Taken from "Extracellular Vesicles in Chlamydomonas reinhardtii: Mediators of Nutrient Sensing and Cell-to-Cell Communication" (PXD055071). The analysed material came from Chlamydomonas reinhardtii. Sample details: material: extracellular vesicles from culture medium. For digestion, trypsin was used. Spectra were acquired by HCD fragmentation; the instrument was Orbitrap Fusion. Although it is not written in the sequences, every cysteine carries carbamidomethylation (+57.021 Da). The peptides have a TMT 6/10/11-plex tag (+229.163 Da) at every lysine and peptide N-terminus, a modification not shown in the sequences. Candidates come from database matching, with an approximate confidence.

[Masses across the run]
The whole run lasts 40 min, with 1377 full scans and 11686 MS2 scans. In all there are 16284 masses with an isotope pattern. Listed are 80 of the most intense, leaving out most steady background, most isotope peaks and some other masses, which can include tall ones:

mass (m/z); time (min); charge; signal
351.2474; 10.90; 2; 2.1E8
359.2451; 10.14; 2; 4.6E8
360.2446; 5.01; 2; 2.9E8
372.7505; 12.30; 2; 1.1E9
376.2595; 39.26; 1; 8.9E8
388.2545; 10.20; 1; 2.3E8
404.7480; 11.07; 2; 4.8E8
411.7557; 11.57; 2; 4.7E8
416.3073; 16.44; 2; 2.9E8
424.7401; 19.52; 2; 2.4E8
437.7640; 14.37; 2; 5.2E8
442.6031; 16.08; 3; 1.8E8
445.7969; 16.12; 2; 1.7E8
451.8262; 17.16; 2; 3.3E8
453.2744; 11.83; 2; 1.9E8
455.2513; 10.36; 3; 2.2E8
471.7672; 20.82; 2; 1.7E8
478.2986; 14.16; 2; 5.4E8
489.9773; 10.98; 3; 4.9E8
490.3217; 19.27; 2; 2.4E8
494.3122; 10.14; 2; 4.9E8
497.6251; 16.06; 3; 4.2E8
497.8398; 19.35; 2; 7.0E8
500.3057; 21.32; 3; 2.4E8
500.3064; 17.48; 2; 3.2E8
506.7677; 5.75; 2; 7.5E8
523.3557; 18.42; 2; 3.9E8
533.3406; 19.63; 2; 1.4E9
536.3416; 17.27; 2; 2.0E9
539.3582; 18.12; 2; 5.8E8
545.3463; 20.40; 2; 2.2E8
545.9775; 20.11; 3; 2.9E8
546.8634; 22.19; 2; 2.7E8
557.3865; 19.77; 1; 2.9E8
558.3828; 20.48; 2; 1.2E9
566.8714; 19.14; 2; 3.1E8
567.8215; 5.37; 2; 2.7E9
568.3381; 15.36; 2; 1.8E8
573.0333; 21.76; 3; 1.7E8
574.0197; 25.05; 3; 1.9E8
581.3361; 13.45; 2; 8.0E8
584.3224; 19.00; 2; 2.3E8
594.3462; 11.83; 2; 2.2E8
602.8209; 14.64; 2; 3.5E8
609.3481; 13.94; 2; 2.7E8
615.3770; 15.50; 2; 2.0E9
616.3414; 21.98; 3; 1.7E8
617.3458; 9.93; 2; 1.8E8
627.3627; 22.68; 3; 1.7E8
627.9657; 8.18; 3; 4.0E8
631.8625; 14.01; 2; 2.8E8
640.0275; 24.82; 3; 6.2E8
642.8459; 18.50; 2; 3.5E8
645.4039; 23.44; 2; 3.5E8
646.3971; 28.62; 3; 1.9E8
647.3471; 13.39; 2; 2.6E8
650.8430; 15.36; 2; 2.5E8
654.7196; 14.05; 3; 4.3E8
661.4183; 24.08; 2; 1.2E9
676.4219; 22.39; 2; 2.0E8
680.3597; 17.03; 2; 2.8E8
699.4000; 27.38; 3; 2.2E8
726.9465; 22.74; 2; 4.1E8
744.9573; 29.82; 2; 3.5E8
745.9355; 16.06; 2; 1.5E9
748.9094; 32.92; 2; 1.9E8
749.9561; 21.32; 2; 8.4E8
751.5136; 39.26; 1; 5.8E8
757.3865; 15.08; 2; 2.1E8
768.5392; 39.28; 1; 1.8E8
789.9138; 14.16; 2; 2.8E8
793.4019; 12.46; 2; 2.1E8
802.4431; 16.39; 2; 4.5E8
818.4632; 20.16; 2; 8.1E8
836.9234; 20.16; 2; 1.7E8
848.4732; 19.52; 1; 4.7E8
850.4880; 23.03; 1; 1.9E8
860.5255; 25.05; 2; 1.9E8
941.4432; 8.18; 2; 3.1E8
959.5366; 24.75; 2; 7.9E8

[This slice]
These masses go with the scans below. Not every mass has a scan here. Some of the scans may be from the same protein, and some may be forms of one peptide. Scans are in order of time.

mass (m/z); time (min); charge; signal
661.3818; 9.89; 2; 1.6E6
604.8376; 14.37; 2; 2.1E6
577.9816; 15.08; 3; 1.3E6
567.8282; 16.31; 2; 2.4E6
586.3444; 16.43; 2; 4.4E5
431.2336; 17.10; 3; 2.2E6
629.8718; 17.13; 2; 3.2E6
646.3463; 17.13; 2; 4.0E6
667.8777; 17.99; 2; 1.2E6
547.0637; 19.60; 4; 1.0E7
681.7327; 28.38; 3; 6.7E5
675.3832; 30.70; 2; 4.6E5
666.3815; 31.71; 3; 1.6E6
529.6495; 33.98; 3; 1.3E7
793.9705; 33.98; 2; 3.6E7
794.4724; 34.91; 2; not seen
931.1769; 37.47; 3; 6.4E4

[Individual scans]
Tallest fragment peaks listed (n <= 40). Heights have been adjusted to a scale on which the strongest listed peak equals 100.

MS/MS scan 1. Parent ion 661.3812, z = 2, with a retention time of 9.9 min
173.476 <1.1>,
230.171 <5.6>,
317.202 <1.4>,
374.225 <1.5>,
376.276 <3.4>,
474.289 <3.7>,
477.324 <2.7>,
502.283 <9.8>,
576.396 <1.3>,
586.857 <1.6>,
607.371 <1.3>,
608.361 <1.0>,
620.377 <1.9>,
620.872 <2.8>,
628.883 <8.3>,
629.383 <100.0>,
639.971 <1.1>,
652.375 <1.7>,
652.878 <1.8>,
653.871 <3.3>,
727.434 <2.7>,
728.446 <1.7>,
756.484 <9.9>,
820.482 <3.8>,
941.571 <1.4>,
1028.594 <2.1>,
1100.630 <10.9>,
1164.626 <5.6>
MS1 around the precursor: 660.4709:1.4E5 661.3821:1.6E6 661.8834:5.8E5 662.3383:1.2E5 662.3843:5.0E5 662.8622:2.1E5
Explained peaks: 376.276: y1 +K, 477.324: y2 +T, 576.396: y3 +V, 820.482: y5 +PM[Oxidation], 317.202: b1 +S, 374.225: b2 +G, 502.283: b3 +Q, 756.484: y5-CH4SO, 474.289: a3, 629.383: p-CH4SO 2+, 652.375: p-H2O 2+, 652.878: p-NH3 2+, 230.171: whole tag
Assignment: SGQPM[Oxidation]VTK
Match probability: 99%
Not ruled out: none in contention
Protein: Small ribosomal subunit protein uS7c (rps7, P48267)

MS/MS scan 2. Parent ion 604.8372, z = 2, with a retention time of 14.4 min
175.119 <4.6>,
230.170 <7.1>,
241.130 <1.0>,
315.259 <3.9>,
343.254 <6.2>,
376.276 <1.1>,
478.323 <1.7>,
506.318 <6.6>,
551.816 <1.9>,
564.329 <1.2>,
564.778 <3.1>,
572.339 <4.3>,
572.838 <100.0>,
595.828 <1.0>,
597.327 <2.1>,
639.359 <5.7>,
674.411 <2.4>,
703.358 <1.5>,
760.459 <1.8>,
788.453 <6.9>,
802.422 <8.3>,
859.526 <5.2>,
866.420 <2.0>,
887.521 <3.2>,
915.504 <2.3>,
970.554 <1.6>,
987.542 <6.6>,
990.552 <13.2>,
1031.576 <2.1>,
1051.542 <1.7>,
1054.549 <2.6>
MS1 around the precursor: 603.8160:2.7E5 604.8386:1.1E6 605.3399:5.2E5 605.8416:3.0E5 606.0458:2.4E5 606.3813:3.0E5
Explained peaks: 175.119: y1 +R, 703.358: y6, 866.420: y7 +Y, 343.254: b1 +I, 506.318: b2 +Y, 674.411: b4 +PA, 788.453: b5 +N, 887.521: b6 +V, 639.359: y6-CH4SO, 802.422: y7-CH4SO, 970.554: b7-CH4SO, 315.259: a1, 478.323: a2, 760.459: a5, 859.526: a6, 572.838: p-CH4SO 2+, 595.828: p-H2O 2+, 230.170: whole tag
Assignment: IYPANVM[Oxidation]R
Match probability: 99%
Not ruled out: none in contention
Protein: Sigma 54 modulation/S30EA ribosomal protein C-terminal domain-containing protein (CHLRE_05g237450v5, A0A2K3DSW0)

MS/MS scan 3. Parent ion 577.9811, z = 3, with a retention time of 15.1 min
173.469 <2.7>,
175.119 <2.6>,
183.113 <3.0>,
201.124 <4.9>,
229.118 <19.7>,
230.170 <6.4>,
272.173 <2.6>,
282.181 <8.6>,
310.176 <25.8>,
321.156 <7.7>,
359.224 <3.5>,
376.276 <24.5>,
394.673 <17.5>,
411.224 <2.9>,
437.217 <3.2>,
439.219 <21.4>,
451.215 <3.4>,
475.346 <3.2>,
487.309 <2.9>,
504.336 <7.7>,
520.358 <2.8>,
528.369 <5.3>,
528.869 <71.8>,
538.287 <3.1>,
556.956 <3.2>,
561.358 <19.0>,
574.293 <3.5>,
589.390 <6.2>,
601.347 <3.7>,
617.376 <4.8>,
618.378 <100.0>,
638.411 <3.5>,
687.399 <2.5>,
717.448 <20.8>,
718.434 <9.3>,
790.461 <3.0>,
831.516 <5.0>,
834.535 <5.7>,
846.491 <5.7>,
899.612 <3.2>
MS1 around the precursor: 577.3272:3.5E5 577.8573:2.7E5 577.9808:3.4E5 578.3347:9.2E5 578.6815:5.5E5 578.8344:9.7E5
Explained peaks: 376.276: y1 +K, 475.346: y2 +V, 589.390: y3 +N, 718.434: y4 +E, 831.516: y5 +L, 321.156: b3 2+ +HCN, 394.673: b4 2+ +M[Oxidation], 451.215: b5 2+ +I, 230.170: whole tag
Assignment: HCNM[Oxidation]ILENVK
Match probability: 99%
Not ruled out: none in contention
Protein: Small nuclear ribonucleoprotein Sm D2 (CHLRE_10g453450v5, A8I074)

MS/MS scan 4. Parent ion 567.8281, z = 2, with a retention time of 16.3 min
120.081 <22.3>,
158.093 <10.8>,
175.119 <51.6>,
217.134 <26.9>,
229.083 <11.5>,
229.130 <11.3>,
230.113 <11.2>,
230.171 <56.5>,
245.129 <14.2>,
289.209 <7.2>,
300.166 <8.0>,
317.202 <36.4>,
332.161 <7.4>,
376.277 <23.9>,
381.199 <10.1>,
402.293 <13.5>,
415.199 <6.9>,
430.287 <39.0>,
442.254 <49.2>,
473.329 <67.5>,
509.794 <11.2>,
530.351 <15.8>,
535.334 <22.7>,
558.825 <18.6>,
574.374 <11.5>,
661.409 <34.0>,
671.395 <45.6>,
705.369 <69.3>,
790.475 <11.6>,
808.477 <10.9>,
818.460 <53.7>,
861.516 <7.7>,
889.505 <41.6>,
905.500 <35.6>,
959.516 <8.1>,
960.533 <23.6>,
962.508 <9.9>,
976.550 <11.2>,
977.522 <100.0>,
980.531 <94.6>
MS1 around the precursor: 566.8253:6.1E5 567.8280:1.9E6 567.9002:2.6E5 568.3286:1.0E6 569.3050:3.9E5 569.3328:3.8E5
Explained peaks: 175.119: y1 +R, 705.369: y7, 317.202: b1 +S, 430.287: b2 +L, 671.395: b5 +PSG, 818.460: b6 +F, 889.505: b7 +A, 960.533: b8 +A, 158.093: y1-NH3, 229.130: y2-NH3, 300.166: y3-NH3, 289.209: a1, 402.293: a2, 558.825: p-H2O 2+, 120.081: imm. F, 230.171: whole tag
Assignment: SLPSGFAAR
Match probability: 99%
Not ruled out: none in contention
Protein: Protein kinase domain-containing protein (CHLRE_03g154250v5, A0A2K3DVW7)

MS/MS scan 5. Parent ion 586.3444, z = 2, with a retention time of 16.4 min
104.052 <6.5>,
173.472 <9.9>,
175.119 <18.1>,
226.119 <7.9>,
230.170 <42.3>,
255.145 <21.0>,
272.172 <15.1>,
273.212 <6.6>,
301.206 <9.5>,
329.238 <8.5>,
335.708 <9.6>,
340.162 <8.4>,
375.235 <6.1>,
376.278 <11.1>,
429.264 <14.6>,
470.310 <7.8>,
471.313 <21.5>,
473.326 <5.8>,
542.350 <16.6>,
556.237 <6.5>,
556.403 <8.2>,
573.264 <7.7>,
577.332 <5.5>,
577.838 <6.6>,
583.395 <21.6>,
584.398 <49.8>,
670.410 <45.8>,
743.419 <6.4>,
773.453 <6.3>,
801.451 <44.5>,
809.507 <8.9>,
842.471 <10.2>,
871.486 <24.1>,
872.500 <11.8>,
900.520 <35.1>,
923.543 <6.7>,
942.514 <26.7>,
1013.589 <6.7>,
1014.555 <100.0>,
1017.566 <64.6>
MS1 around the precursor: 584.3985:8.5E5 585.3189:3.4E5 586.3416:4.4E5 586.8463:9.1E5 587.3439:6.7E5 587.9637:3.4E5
Explained peaks: 175.119: y1 +R, 272.172: y2 +P, 743.419: y6, 871.486: y8 +GA, 301.206: b1 +A, 429.264: b3 +GA, 542.350: b4 +I, 670.410: b5 +Q, 801.451: b6 +M, 900.520: b7 +V, 255.145: y2-NH3, 273.212: a1, 773.453: a6, 577.332: p-H2O 2+, 577.838: p-NH3 2+, 104.052: imm. M, 230.170: whole tag
Assignment: AGAIQMVPR
Match probability: 99%
Not ruled out: none in contention
Protein: Small ribosomal subunit protein uS7c (rps7, P48267)

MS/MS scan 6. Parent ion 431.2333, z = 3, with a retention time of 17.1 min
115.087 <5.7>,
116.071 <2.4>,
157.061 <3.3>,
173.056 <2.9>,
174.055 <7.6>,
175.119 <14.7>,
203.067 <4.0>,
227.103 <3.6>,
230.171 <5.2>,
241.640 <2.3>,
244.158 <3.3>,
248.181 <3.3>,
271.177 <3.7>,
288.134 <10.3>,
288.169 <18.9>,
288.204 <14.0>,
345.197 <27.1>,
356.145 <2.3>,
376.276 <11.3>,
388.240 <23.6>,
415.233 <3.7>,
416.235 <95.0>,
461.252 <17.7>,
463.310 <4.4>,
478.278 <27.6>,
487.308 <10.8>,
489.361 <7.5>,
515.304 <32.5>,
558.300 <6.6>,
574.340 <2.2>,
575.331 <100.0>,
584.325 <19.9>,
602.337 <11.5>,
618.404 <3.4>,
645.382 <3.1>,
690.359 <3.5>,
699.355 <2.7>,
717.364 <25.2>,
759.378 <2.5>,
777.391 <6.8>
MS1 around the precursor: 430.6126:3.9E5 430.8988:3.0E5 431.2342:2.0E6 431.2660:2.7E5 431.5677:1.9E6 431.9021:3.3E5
Explained peaks: 175.119: y1 +R, 288.204: y2 +I, 478.278: y3 +W[Trp->Kynurenin], 575.331: y4 +P, 288.169: y4 2+, 690.359: y5 +D, 777.391: y6 +S, 345.197: b1 +D, 416.235: b2 +A, 515.304: b3 +V, 602.337: b4 +S, 717.364: b5 +D, 271.177: y2-NH3, 461.252: y3-NH3, 558.300: y4-NH3, 759.378: y6-H2O, 584.325: b4-H2O, 699.355: b5-H2O, 388.240: a2, 487.308: a3, 574.340: a4, 203.067: SD internal, 288.134: PW[Trp->Kynurenin] internal, 230.171: whole tag
Assignment: DAVSDPW[Trp->Kynurenin]IR
Match probability: 90%
Not ruled out: none in contention
Protein: Calcium-transporting ATPase (CHLRE_02g145100v5, A0A2K3E3U6)

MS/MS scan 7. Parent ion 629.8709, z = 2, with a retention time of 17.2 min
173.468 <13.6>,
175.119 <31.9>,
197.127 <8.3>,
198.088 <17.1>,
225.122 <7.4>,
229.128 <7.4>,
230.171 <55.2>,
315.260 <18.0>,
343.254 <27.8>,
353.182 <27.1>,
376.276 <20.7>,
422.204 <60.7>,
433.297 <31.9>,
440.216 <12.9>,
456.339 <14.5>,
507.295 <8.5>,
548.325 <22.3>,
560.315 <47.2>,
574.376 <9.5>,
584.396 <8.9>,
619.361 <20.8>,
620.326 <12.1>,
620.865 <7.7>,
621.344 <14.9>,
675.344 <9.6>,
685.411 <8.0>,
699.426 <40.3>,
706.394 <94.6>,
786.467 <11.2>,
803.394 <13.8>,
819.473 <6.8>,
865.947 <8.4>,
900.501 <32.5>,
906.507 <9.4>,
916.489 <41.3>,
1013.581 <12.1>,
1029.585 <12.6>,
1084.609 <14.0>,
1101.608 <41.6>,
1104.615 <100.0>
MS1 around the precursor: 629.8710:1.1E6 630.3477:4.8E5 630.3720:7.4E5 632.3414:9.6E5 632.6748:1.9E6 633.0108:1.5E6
Explained peaks: 175.119: y1 +R, 560.315: y5, 675.344: y6 +N[Deamidated], 803.394: y7 +Q, 916.489: y8 +L, 343.254: b1 +I, 456.339: b2 +L, 584.396: b3 +Q, 699.426: b4 +N[Deamidated], 786.467: b5 +S, 900.501: b6 +N, 1013.581: b7 +L, 1084.609: b8 +A, 229.128: y2-NH3, 315.260: a1, 620.865: p-H2O 2+, 230.171: whole tag
Assignment: ILQN[Deamidated]SNLAR
Match probability: 99%
Not ruled out: none in contention
Protein: L-amino acid oxidase catalytic subunit M[alpha] (LAO1, O04923)

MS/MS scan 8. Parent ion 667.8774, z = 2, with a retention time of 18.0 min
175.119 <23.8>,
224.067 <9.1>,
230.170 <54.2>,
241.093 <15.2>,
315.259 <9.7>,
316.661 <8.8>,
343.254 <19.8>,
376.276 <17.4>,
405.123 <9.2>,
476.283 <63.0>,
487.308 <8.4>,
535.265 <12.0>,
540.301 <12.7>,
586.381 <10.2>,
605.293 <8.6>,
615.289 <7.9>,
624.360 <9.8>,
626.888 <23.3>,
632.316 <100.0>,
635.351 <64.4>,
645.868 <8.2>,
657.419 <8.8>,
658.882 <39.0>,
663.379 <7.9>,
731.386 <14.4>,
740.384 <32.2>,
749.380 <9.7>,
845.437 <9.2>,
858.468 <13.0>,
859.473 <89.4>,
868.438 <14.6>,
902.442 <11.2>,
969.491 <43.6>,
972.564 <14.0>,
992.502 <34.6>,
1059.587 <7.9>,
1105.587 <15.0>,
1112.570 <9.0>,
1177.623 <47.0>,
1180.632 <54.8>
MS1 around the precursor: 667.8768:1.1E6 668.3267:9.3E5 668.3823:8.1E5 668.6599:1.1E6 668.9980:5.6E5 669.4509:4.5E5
Explained peaks: 175.119: y1 +R, 476.283: y4 +IST, 749.380: y7 +SAD, 992.502: y10 +GSV, 343.254: b1 +L, 487.308: b3 +GS, 586.381: b4 +V, 859.473: b7 +SAD, 972.564: b8 +I, 1059.587: b9 +S, 315.259: a1, 230.170: whole tag
Assignment: LGSVSADISTR
Match probability: 99%
Not ruled out: none in contention
Protein: UspA domain-containing protein (CHLRE_03g211521v5, A0A2K3DZW6)

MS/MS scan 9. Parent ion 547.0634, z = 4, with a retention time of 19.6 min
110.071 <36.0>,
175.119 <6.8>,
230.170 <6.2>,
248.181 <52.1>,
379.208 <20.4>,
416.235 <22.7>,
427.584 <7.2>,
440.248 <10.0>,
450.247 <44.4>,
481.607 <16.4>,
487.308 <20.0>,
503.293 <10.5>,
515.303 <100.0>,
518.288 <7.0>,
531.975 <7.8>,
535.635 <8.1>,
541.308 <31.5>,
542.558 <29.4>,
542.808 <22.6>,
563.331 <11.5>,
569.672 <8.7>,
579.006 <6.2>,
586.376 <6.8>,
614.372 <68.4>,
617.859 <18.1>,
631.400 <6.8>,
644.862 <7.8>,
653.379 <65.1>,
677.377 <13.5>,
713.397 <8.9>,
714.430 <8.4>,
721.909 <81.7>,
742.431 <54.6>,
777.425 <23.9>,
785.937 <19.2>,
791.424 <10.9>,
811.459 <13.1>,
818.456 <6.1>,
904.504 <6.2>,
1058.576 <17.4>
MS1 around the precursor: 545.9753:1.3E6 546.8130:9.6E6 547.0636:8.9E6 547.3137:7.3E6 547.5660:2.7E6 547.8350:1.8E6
Explained peaks: -
Assignment: no reliable match

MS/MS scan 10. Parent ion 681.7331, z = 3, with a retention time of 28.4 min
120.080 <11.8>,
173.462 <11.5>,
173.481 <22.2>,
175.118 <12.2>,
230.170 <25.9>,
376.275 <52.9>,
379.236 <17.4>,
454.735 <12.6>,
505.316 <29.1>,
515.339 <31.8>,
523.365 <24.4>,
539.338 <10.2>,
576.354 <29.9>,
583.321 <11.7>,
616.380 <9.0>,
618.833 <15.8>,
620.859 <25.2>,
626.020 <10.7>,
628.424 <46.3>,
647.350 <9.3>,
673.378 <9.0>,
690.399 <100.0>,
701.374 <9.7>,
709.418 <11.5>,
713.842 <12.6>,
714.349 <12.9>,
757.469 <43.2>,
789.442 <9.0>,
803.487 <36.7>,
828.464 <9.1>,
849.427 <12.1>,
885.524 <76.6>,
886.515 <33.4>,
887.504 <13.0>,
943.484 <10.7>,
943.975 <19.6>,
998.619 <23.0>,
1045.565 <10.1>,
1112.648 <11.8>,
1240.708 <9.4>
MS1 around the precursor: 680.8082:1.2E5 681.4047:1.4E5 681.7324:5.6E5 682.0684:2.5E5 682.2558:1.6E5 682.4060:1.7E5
Explained peaks: 376.275: y1 +K, 505.316: y2 +E, 576.354: y3 +A, 690.399: y4 +N, 803.487: y5 +I, 515.339: b3 +TIA, 628.424: b4 +L, 757.469: b5 +E, 885.524: b6 +Q, 998.619: b7 +L, 1112.648: b8 +N, 1240.708: b9 +Q, 673.378: y4-NH3, 230.170: whole tag
Assignment: TIALEQLNQINAEK
Match probability: 99%
Not ruled out: none in contention
Protein: Calcium-transporting ATPase (CHLRE_02g145100v5, A0A2K3E3U6)

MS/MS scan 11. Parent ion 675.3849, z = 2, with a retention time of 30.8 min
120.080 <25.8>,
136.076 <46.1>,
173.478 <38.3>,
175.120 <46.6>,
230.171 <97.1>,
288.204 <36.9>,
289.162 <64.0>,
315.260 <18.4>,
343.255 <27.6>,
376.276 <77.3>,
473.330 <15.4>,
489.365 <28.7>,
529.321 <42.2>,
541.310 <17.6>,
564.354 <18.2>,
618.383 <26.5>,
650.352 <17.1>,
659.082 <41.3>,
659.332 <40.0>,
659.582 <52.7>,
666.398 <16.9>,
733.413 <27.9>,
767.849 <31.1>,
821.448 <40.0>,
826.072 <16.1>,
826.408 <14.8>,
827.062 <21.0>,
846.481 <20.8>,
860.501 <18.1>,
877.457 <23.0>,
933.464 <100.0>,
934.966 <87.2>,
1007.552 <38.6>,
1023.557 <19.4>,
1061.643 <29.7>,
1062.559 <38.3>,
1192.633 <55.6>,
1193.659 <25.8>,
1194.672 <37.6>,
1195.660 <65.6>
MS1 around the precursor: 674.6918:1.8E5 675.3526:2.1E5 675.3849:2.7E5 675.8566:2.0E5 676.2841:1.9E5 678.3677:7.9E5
Explained peaks: 175.120: y1 +R, 288.204: y2 +L, 821.448: y7, 343.255: b1 +L, 529.321: b3 +AD, 733.413: b5 +FG, 846.481: b6 +L, 1062.559: b8 +SE, 315.260: a1, 120.080: imm. F, 230.171: whole tag
Assignment: LADFGLSELR
Match probability: 99%
Not ruled out: none in contention
Protein: Protein kinase domain-containing protein (CHLRE_06g274550v5, A0A2K3DNJ6)

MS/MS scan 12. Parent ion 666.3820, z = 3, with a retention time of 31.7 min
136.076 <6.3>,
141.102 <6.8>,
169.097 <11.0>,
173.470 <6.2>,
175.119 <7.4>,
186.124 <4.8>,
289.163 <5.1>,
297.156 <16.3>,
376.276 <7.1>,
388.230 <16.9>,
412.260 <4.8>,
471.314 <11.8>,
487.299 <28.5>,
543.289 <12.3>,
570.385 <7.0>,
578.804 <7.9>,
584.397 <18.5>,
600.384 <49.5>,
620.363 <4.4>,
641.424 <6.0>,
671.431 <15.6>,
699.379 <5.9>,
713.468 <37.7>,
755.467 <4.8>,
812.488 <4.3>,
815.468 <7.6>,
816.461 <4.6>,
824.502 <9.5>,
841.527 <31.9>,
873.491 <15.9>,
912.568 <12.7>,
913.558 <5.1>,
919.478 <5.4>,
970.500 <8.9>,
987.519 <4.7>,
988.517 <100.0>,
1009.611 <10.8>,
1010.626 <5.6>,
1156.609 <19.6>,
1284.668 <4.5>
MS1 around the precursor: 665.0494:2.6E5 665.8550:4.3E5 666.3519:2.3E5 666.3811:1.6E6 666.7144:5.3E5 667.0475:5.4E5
Explained peaks: 175.119: y1 +R, 289.163: y2 +N, 388.230: y3 +V, 487.299: y4 +V, 600.384: y5 +L, 713.468: y6 +L, 841.527: y7 +Q, 912.568: y8 +A, 1009.611: y9 +P, 471.314: b2 +LQ, 584.397: b3 +L, 671.431: b4 +S, 873.491: b6 +SD, 988.517: b7 +D, 1156.609: b9 +PA, 1284.668: b10 +Q, 824.502: y7-NH3, 970.500: b7-H2O, 141.102: PA-CO internal, 169.097: PA internal, 297.156: PAQ internal
Assignment: LQLSSDDPAQLLVVNR
Match probability: 99%
Not ruled out: none in contention
Protein: TmcB/TmcC TPR repeats domain-containing protein (CHLRE_01g004124v5, A0A2K3E4X8)

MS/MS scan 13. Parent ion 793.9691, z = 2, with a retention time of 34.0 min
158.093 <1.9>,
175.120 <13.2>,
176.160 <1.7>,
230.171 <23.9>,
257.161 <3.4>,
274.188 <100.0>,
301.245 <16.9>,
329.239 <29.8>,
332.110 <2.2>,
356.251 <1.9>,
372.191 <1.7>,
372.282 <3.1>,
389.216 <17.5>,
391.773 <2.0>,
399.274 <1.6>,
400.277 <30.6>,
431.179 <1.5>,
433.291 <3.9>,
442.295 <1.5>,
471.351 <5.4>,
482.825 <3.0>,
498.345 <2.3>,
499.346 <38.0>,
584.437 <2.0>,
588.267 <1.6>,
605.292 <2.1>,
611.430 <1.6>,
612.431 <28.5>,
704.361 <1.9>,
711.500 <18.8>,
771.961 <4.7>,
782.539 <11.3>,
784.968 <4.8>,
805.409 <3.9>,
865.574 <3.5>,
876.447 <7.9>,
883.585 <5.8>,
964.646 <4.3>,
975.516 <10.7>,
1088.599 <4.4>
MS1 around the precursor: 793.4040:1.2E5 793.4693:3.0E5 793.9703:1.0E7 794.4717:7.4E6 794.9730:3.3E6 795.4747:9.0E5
Explained peaks: 175.120: y1 +R, 274.188: y2 +V, 389.216: y3 +D, 605.292: y5 +TD, 704.361: y6 +V, 805.409: y7 +T, 876.447: y8 +A, 975.516: y9 +V, 1088.599: y10 +I, 329.239: b1 +V, 400.277: b2 +A, 499.346: b3 +V, 612.431: b4 +I, 711.500: b5 +V, 782.539: b6 +A, 883.585: b7 +T, 158.093: y1-NH3, 257.161: y2-NH3, 372.191: y3-NH3, 588.267: y5-NH3, 865.574: b7-H2O, 964.646: b8-H2O, 301.245: a1, 372.282: a2, 471.351: a3, 584.437: a4, 784.968: p-H2O 2+, 332.110: TDD internal, 431.179: VTDD internal, 230.171: whole tag
Assignment: VAVIVATVTDDVR
Match probability: 99%
Not ruled out: none in contention
Protein: Large ribosomal subunit protein uL15/eL18 domain-containing protein (CHLRE_12g512600v5, A8IKZ2)

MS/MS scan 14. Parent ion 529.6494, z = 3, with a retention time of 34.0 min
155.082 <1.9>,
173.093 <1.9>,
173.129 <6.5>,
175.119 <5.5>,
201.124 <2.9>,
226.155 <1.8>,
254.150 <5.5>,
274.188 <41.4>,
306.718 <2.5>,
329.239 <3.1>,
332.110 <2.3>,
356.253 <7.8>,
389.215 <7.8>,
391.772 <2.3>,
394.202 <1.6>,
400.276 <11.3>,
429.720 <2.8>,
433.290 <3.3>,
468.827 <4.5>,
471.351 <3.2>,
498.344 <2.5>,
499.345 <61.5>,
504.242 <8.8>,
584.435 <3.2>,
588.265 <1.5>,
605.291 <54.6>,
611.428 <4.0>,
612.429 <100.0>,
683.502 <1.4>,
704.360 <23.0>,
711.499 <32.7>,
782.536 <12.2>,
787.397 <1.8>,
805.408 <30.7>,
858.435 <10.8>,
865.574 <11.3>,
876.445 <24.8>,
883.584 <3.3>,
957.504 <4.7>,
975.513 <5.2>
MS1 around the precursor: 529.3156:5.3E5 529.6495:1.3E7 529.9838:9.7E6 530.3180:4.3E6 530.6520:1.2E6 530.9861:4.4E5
Same neutral mass as scan 13, at another charge and at about the same time. Recurring here: that scan's y1, y2, y3, y5, y6, y7, y8 and y9.
Explained peaks: 175.119: y1 +R, 274.188: y2 +V, 389.215: y3 +D, 504.242: y4 +D, 605.291: y5 +T, 704.360: y6 +V, 805.408: y7 +T, 876.445: y8 +A, 975.513: y9 +V, 329.239: b1 +V, 400.276: b2 +A, 499.345: b3 +V, 612.429: b4 +I, 711.499: b5 +V, 782.536: b6 +A, 883.584: b7 +T, 588.265: y5-NH3, 787.397: y7-H2O, 394.202: y7-H2O 2+, 858.435: y8-H2O, 429.720: y8-H2O 2+, 957.504: y9-H2O, 865.574: b7-H2O, 471.351: a3, 584.435: a4, 683.502: a5, 155.082: AT-H2O internal, 173.093: AT internal, 173.129: TV-CO internal, 201.124: TV internal, 332.110: TDD internal
Assignment: VAVIVATVTDDVR
Match probability: 99%
Not ruled out: none in contention
Protein: Large ribosomal subunit protein uL15/eL18 domain-containing protein (CHLRE_12g512600v5, A8IKZ2)

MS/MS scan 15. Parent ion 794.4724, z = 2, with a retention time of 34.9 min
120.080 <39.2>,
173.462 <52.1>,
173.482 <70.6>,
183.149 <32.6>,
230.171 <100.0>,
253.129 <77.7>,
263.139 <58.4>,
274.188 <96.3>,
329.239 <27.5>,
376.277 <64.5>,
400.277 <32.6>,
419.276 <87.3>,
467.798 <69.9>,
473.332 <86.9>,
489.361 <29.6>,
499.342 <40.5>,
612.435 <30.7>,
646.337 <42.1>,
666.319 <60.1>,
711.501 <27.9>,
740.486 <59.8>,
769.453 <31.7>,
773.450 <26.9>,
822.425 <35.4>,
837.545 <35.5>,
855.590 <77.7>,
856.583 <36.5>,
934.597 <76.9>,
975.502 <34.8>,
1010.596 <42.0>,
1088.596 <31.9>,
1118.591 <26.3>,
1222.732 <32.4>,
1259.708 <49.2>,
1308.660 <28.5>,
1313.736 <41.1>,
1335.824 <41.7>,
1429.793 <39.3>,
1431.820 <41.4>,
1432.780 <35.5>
Explained peaks: 274.188: y2 +VR, 975.502: y9, 1088.596: y10 +I, 329.239: b1 +V, 400.277: b2 +A, 499.342: b3 +V, 612.435: b4 +I, 711.501: b5 +V, 1313.736: b11, 230.171: whole tag
Assignment: VAVIVATVTDDVR at M+1
Match probability: 99%
Not ruled out: none in contention
Protein: Large ribosomal subunit protein uL15/eL18 domain-containing protein (CHLRE_12g512600v5, A8IKZ2)

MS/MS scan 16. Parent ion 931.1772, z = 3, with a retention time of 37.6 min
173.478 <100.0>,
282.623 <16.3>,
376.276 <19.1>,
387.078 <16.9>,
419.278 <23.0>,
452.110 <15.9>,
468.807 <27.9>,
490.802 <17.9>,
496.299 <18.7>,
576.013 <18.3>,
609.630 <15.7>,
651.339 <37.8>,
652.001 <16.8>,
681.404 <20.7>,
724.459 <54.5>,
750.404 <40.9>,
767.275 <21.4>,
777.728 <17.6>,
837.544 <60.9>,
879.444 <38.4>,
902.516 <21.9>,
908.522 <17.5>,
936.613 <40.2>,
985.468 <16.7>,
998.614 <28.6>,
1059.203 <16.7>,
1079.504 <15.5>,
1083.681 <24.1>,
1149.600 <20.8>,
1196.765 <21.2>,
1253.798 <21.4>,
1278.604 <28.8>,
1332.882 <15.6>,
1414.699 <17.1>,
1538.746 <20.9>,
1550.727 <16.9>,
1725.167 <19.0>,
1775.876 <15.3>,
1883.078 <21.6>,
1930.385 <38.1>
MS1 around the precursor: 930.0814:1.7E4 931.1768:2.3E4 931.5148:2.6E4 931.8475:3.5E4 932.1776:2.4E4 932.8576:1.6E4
Explained peaks: 376.276: y1 +K, 651.339: y3 +CD, 750.404: y4 +V, 879.444: y5 +E, 1538.746: y11, 724.459: b6, 837.544: b7 +L, 936.613: b8 +V, 1083.681: b9 +F, 1196.765: b10 +L, 1253.798: b11 +G
Assignment: VVAGPALVFLGPYEAAQEVCDK
Match probability: 99%
Not ruled out: none in contention
Protein: Band 7 domain-containing protein (CHLRE_02g095080v5, A0A2K3E1N9)

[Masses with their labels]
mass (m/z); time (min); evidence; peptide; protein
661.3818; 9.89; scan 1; SGQPM[Oxidation]VTK; rps7
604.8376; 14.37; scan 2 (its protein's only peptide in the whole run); IYPANVM[Oxidation]R; Sigma 54 modulation/S30EA ribosomal protein C-terminal domain-containing protein (A0A2K3DSW0) (rests on one peptide)
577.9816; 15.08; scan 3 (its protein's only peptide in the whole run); HCNM[Oxidation]ILENVK; Small nuclear ribonucleoprotein Sm D2 (A8I074) (rests on one peptide)
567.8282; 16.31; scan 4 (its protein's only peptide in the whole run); SLPSGFAAR; Protein kinase domain-containing protein (A0A2K3DVW7) (rests on one peptide)
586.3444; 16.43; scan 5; AGAIQMVPR; rps7
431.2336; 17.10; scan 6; DAVSDPW[Trp->Kynurenin]IR; Calcium-transporting ATPase (A0A2K3E3U6)
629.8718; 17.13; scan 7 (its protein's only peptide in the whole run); ILQN[Deamidated]SNLAR; LAO1 (rests on one peptide)
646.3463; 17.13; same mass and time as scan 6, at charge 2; DAVSDPW[Trp->Kynurenin]IR; Calcium-transporting ATPase (A0A2K3E3U6)
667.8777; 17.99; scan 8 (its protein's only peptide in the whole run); LGSVSADISTR; UspA domain-containing protein (A0A2K3DZW6) (rests on one peptide)
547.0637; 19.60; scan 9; unassigned; -
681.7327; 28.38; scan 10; TIALEQLNQINAEK; Calcium-transporting ATPase (A0A2K3E3U6)
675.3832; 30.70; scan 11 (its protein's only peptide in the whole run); LADFGLSELR; Protein kinase domain-containing protein (A0A2K3DNJ6) (rests on one peptide)
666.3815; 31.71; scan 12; LQLSSDDPAQLLVVNR; TmcB/TmcC TPR repeats domain-containing protein (A0A2K3E4X8)
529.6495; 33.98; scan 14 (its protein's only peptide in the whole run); VAVIVATVTDDVR; Large ribosomal subunit protein uL15/eL18 domain-containing protein (A8IKZ2) (rests on one peptide)
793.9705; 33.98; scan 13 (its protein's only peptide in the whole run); VAVIVATVTDDVR; Large ribosomal subunit protein uL15/eL18 domain-containing protein (A8IKZ2) (rests on one peptide)
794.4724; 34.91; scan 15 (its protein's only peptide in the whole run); VAVIVATVTDDVR at M+1; Large ribosomal subunit protein uL15/eL18 domain-containing protein (A8IKZ2) (rests on one peptide)
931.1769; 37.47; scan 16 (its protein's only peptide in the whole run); VVAGPALVFLGPYEAAQEVCDK; Band 7 domain-containing protein (A0A2K3E1N9) (rests on one peptide)

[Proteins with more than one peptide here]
- Scans 1 and 5: 2 peptides of Small ribosomal subunit protein uS7c (rps7, P48267). These scans cover residues 81-89 and 113-120 of its 168 residues.
- Scans 6 and 10: 2 peptides of Calcium-transporting ATPase (CHLRE_02g145100v5, A0A2K3E3U6). These scans cover residues 23-36 and 225-233 of its 1184 residues.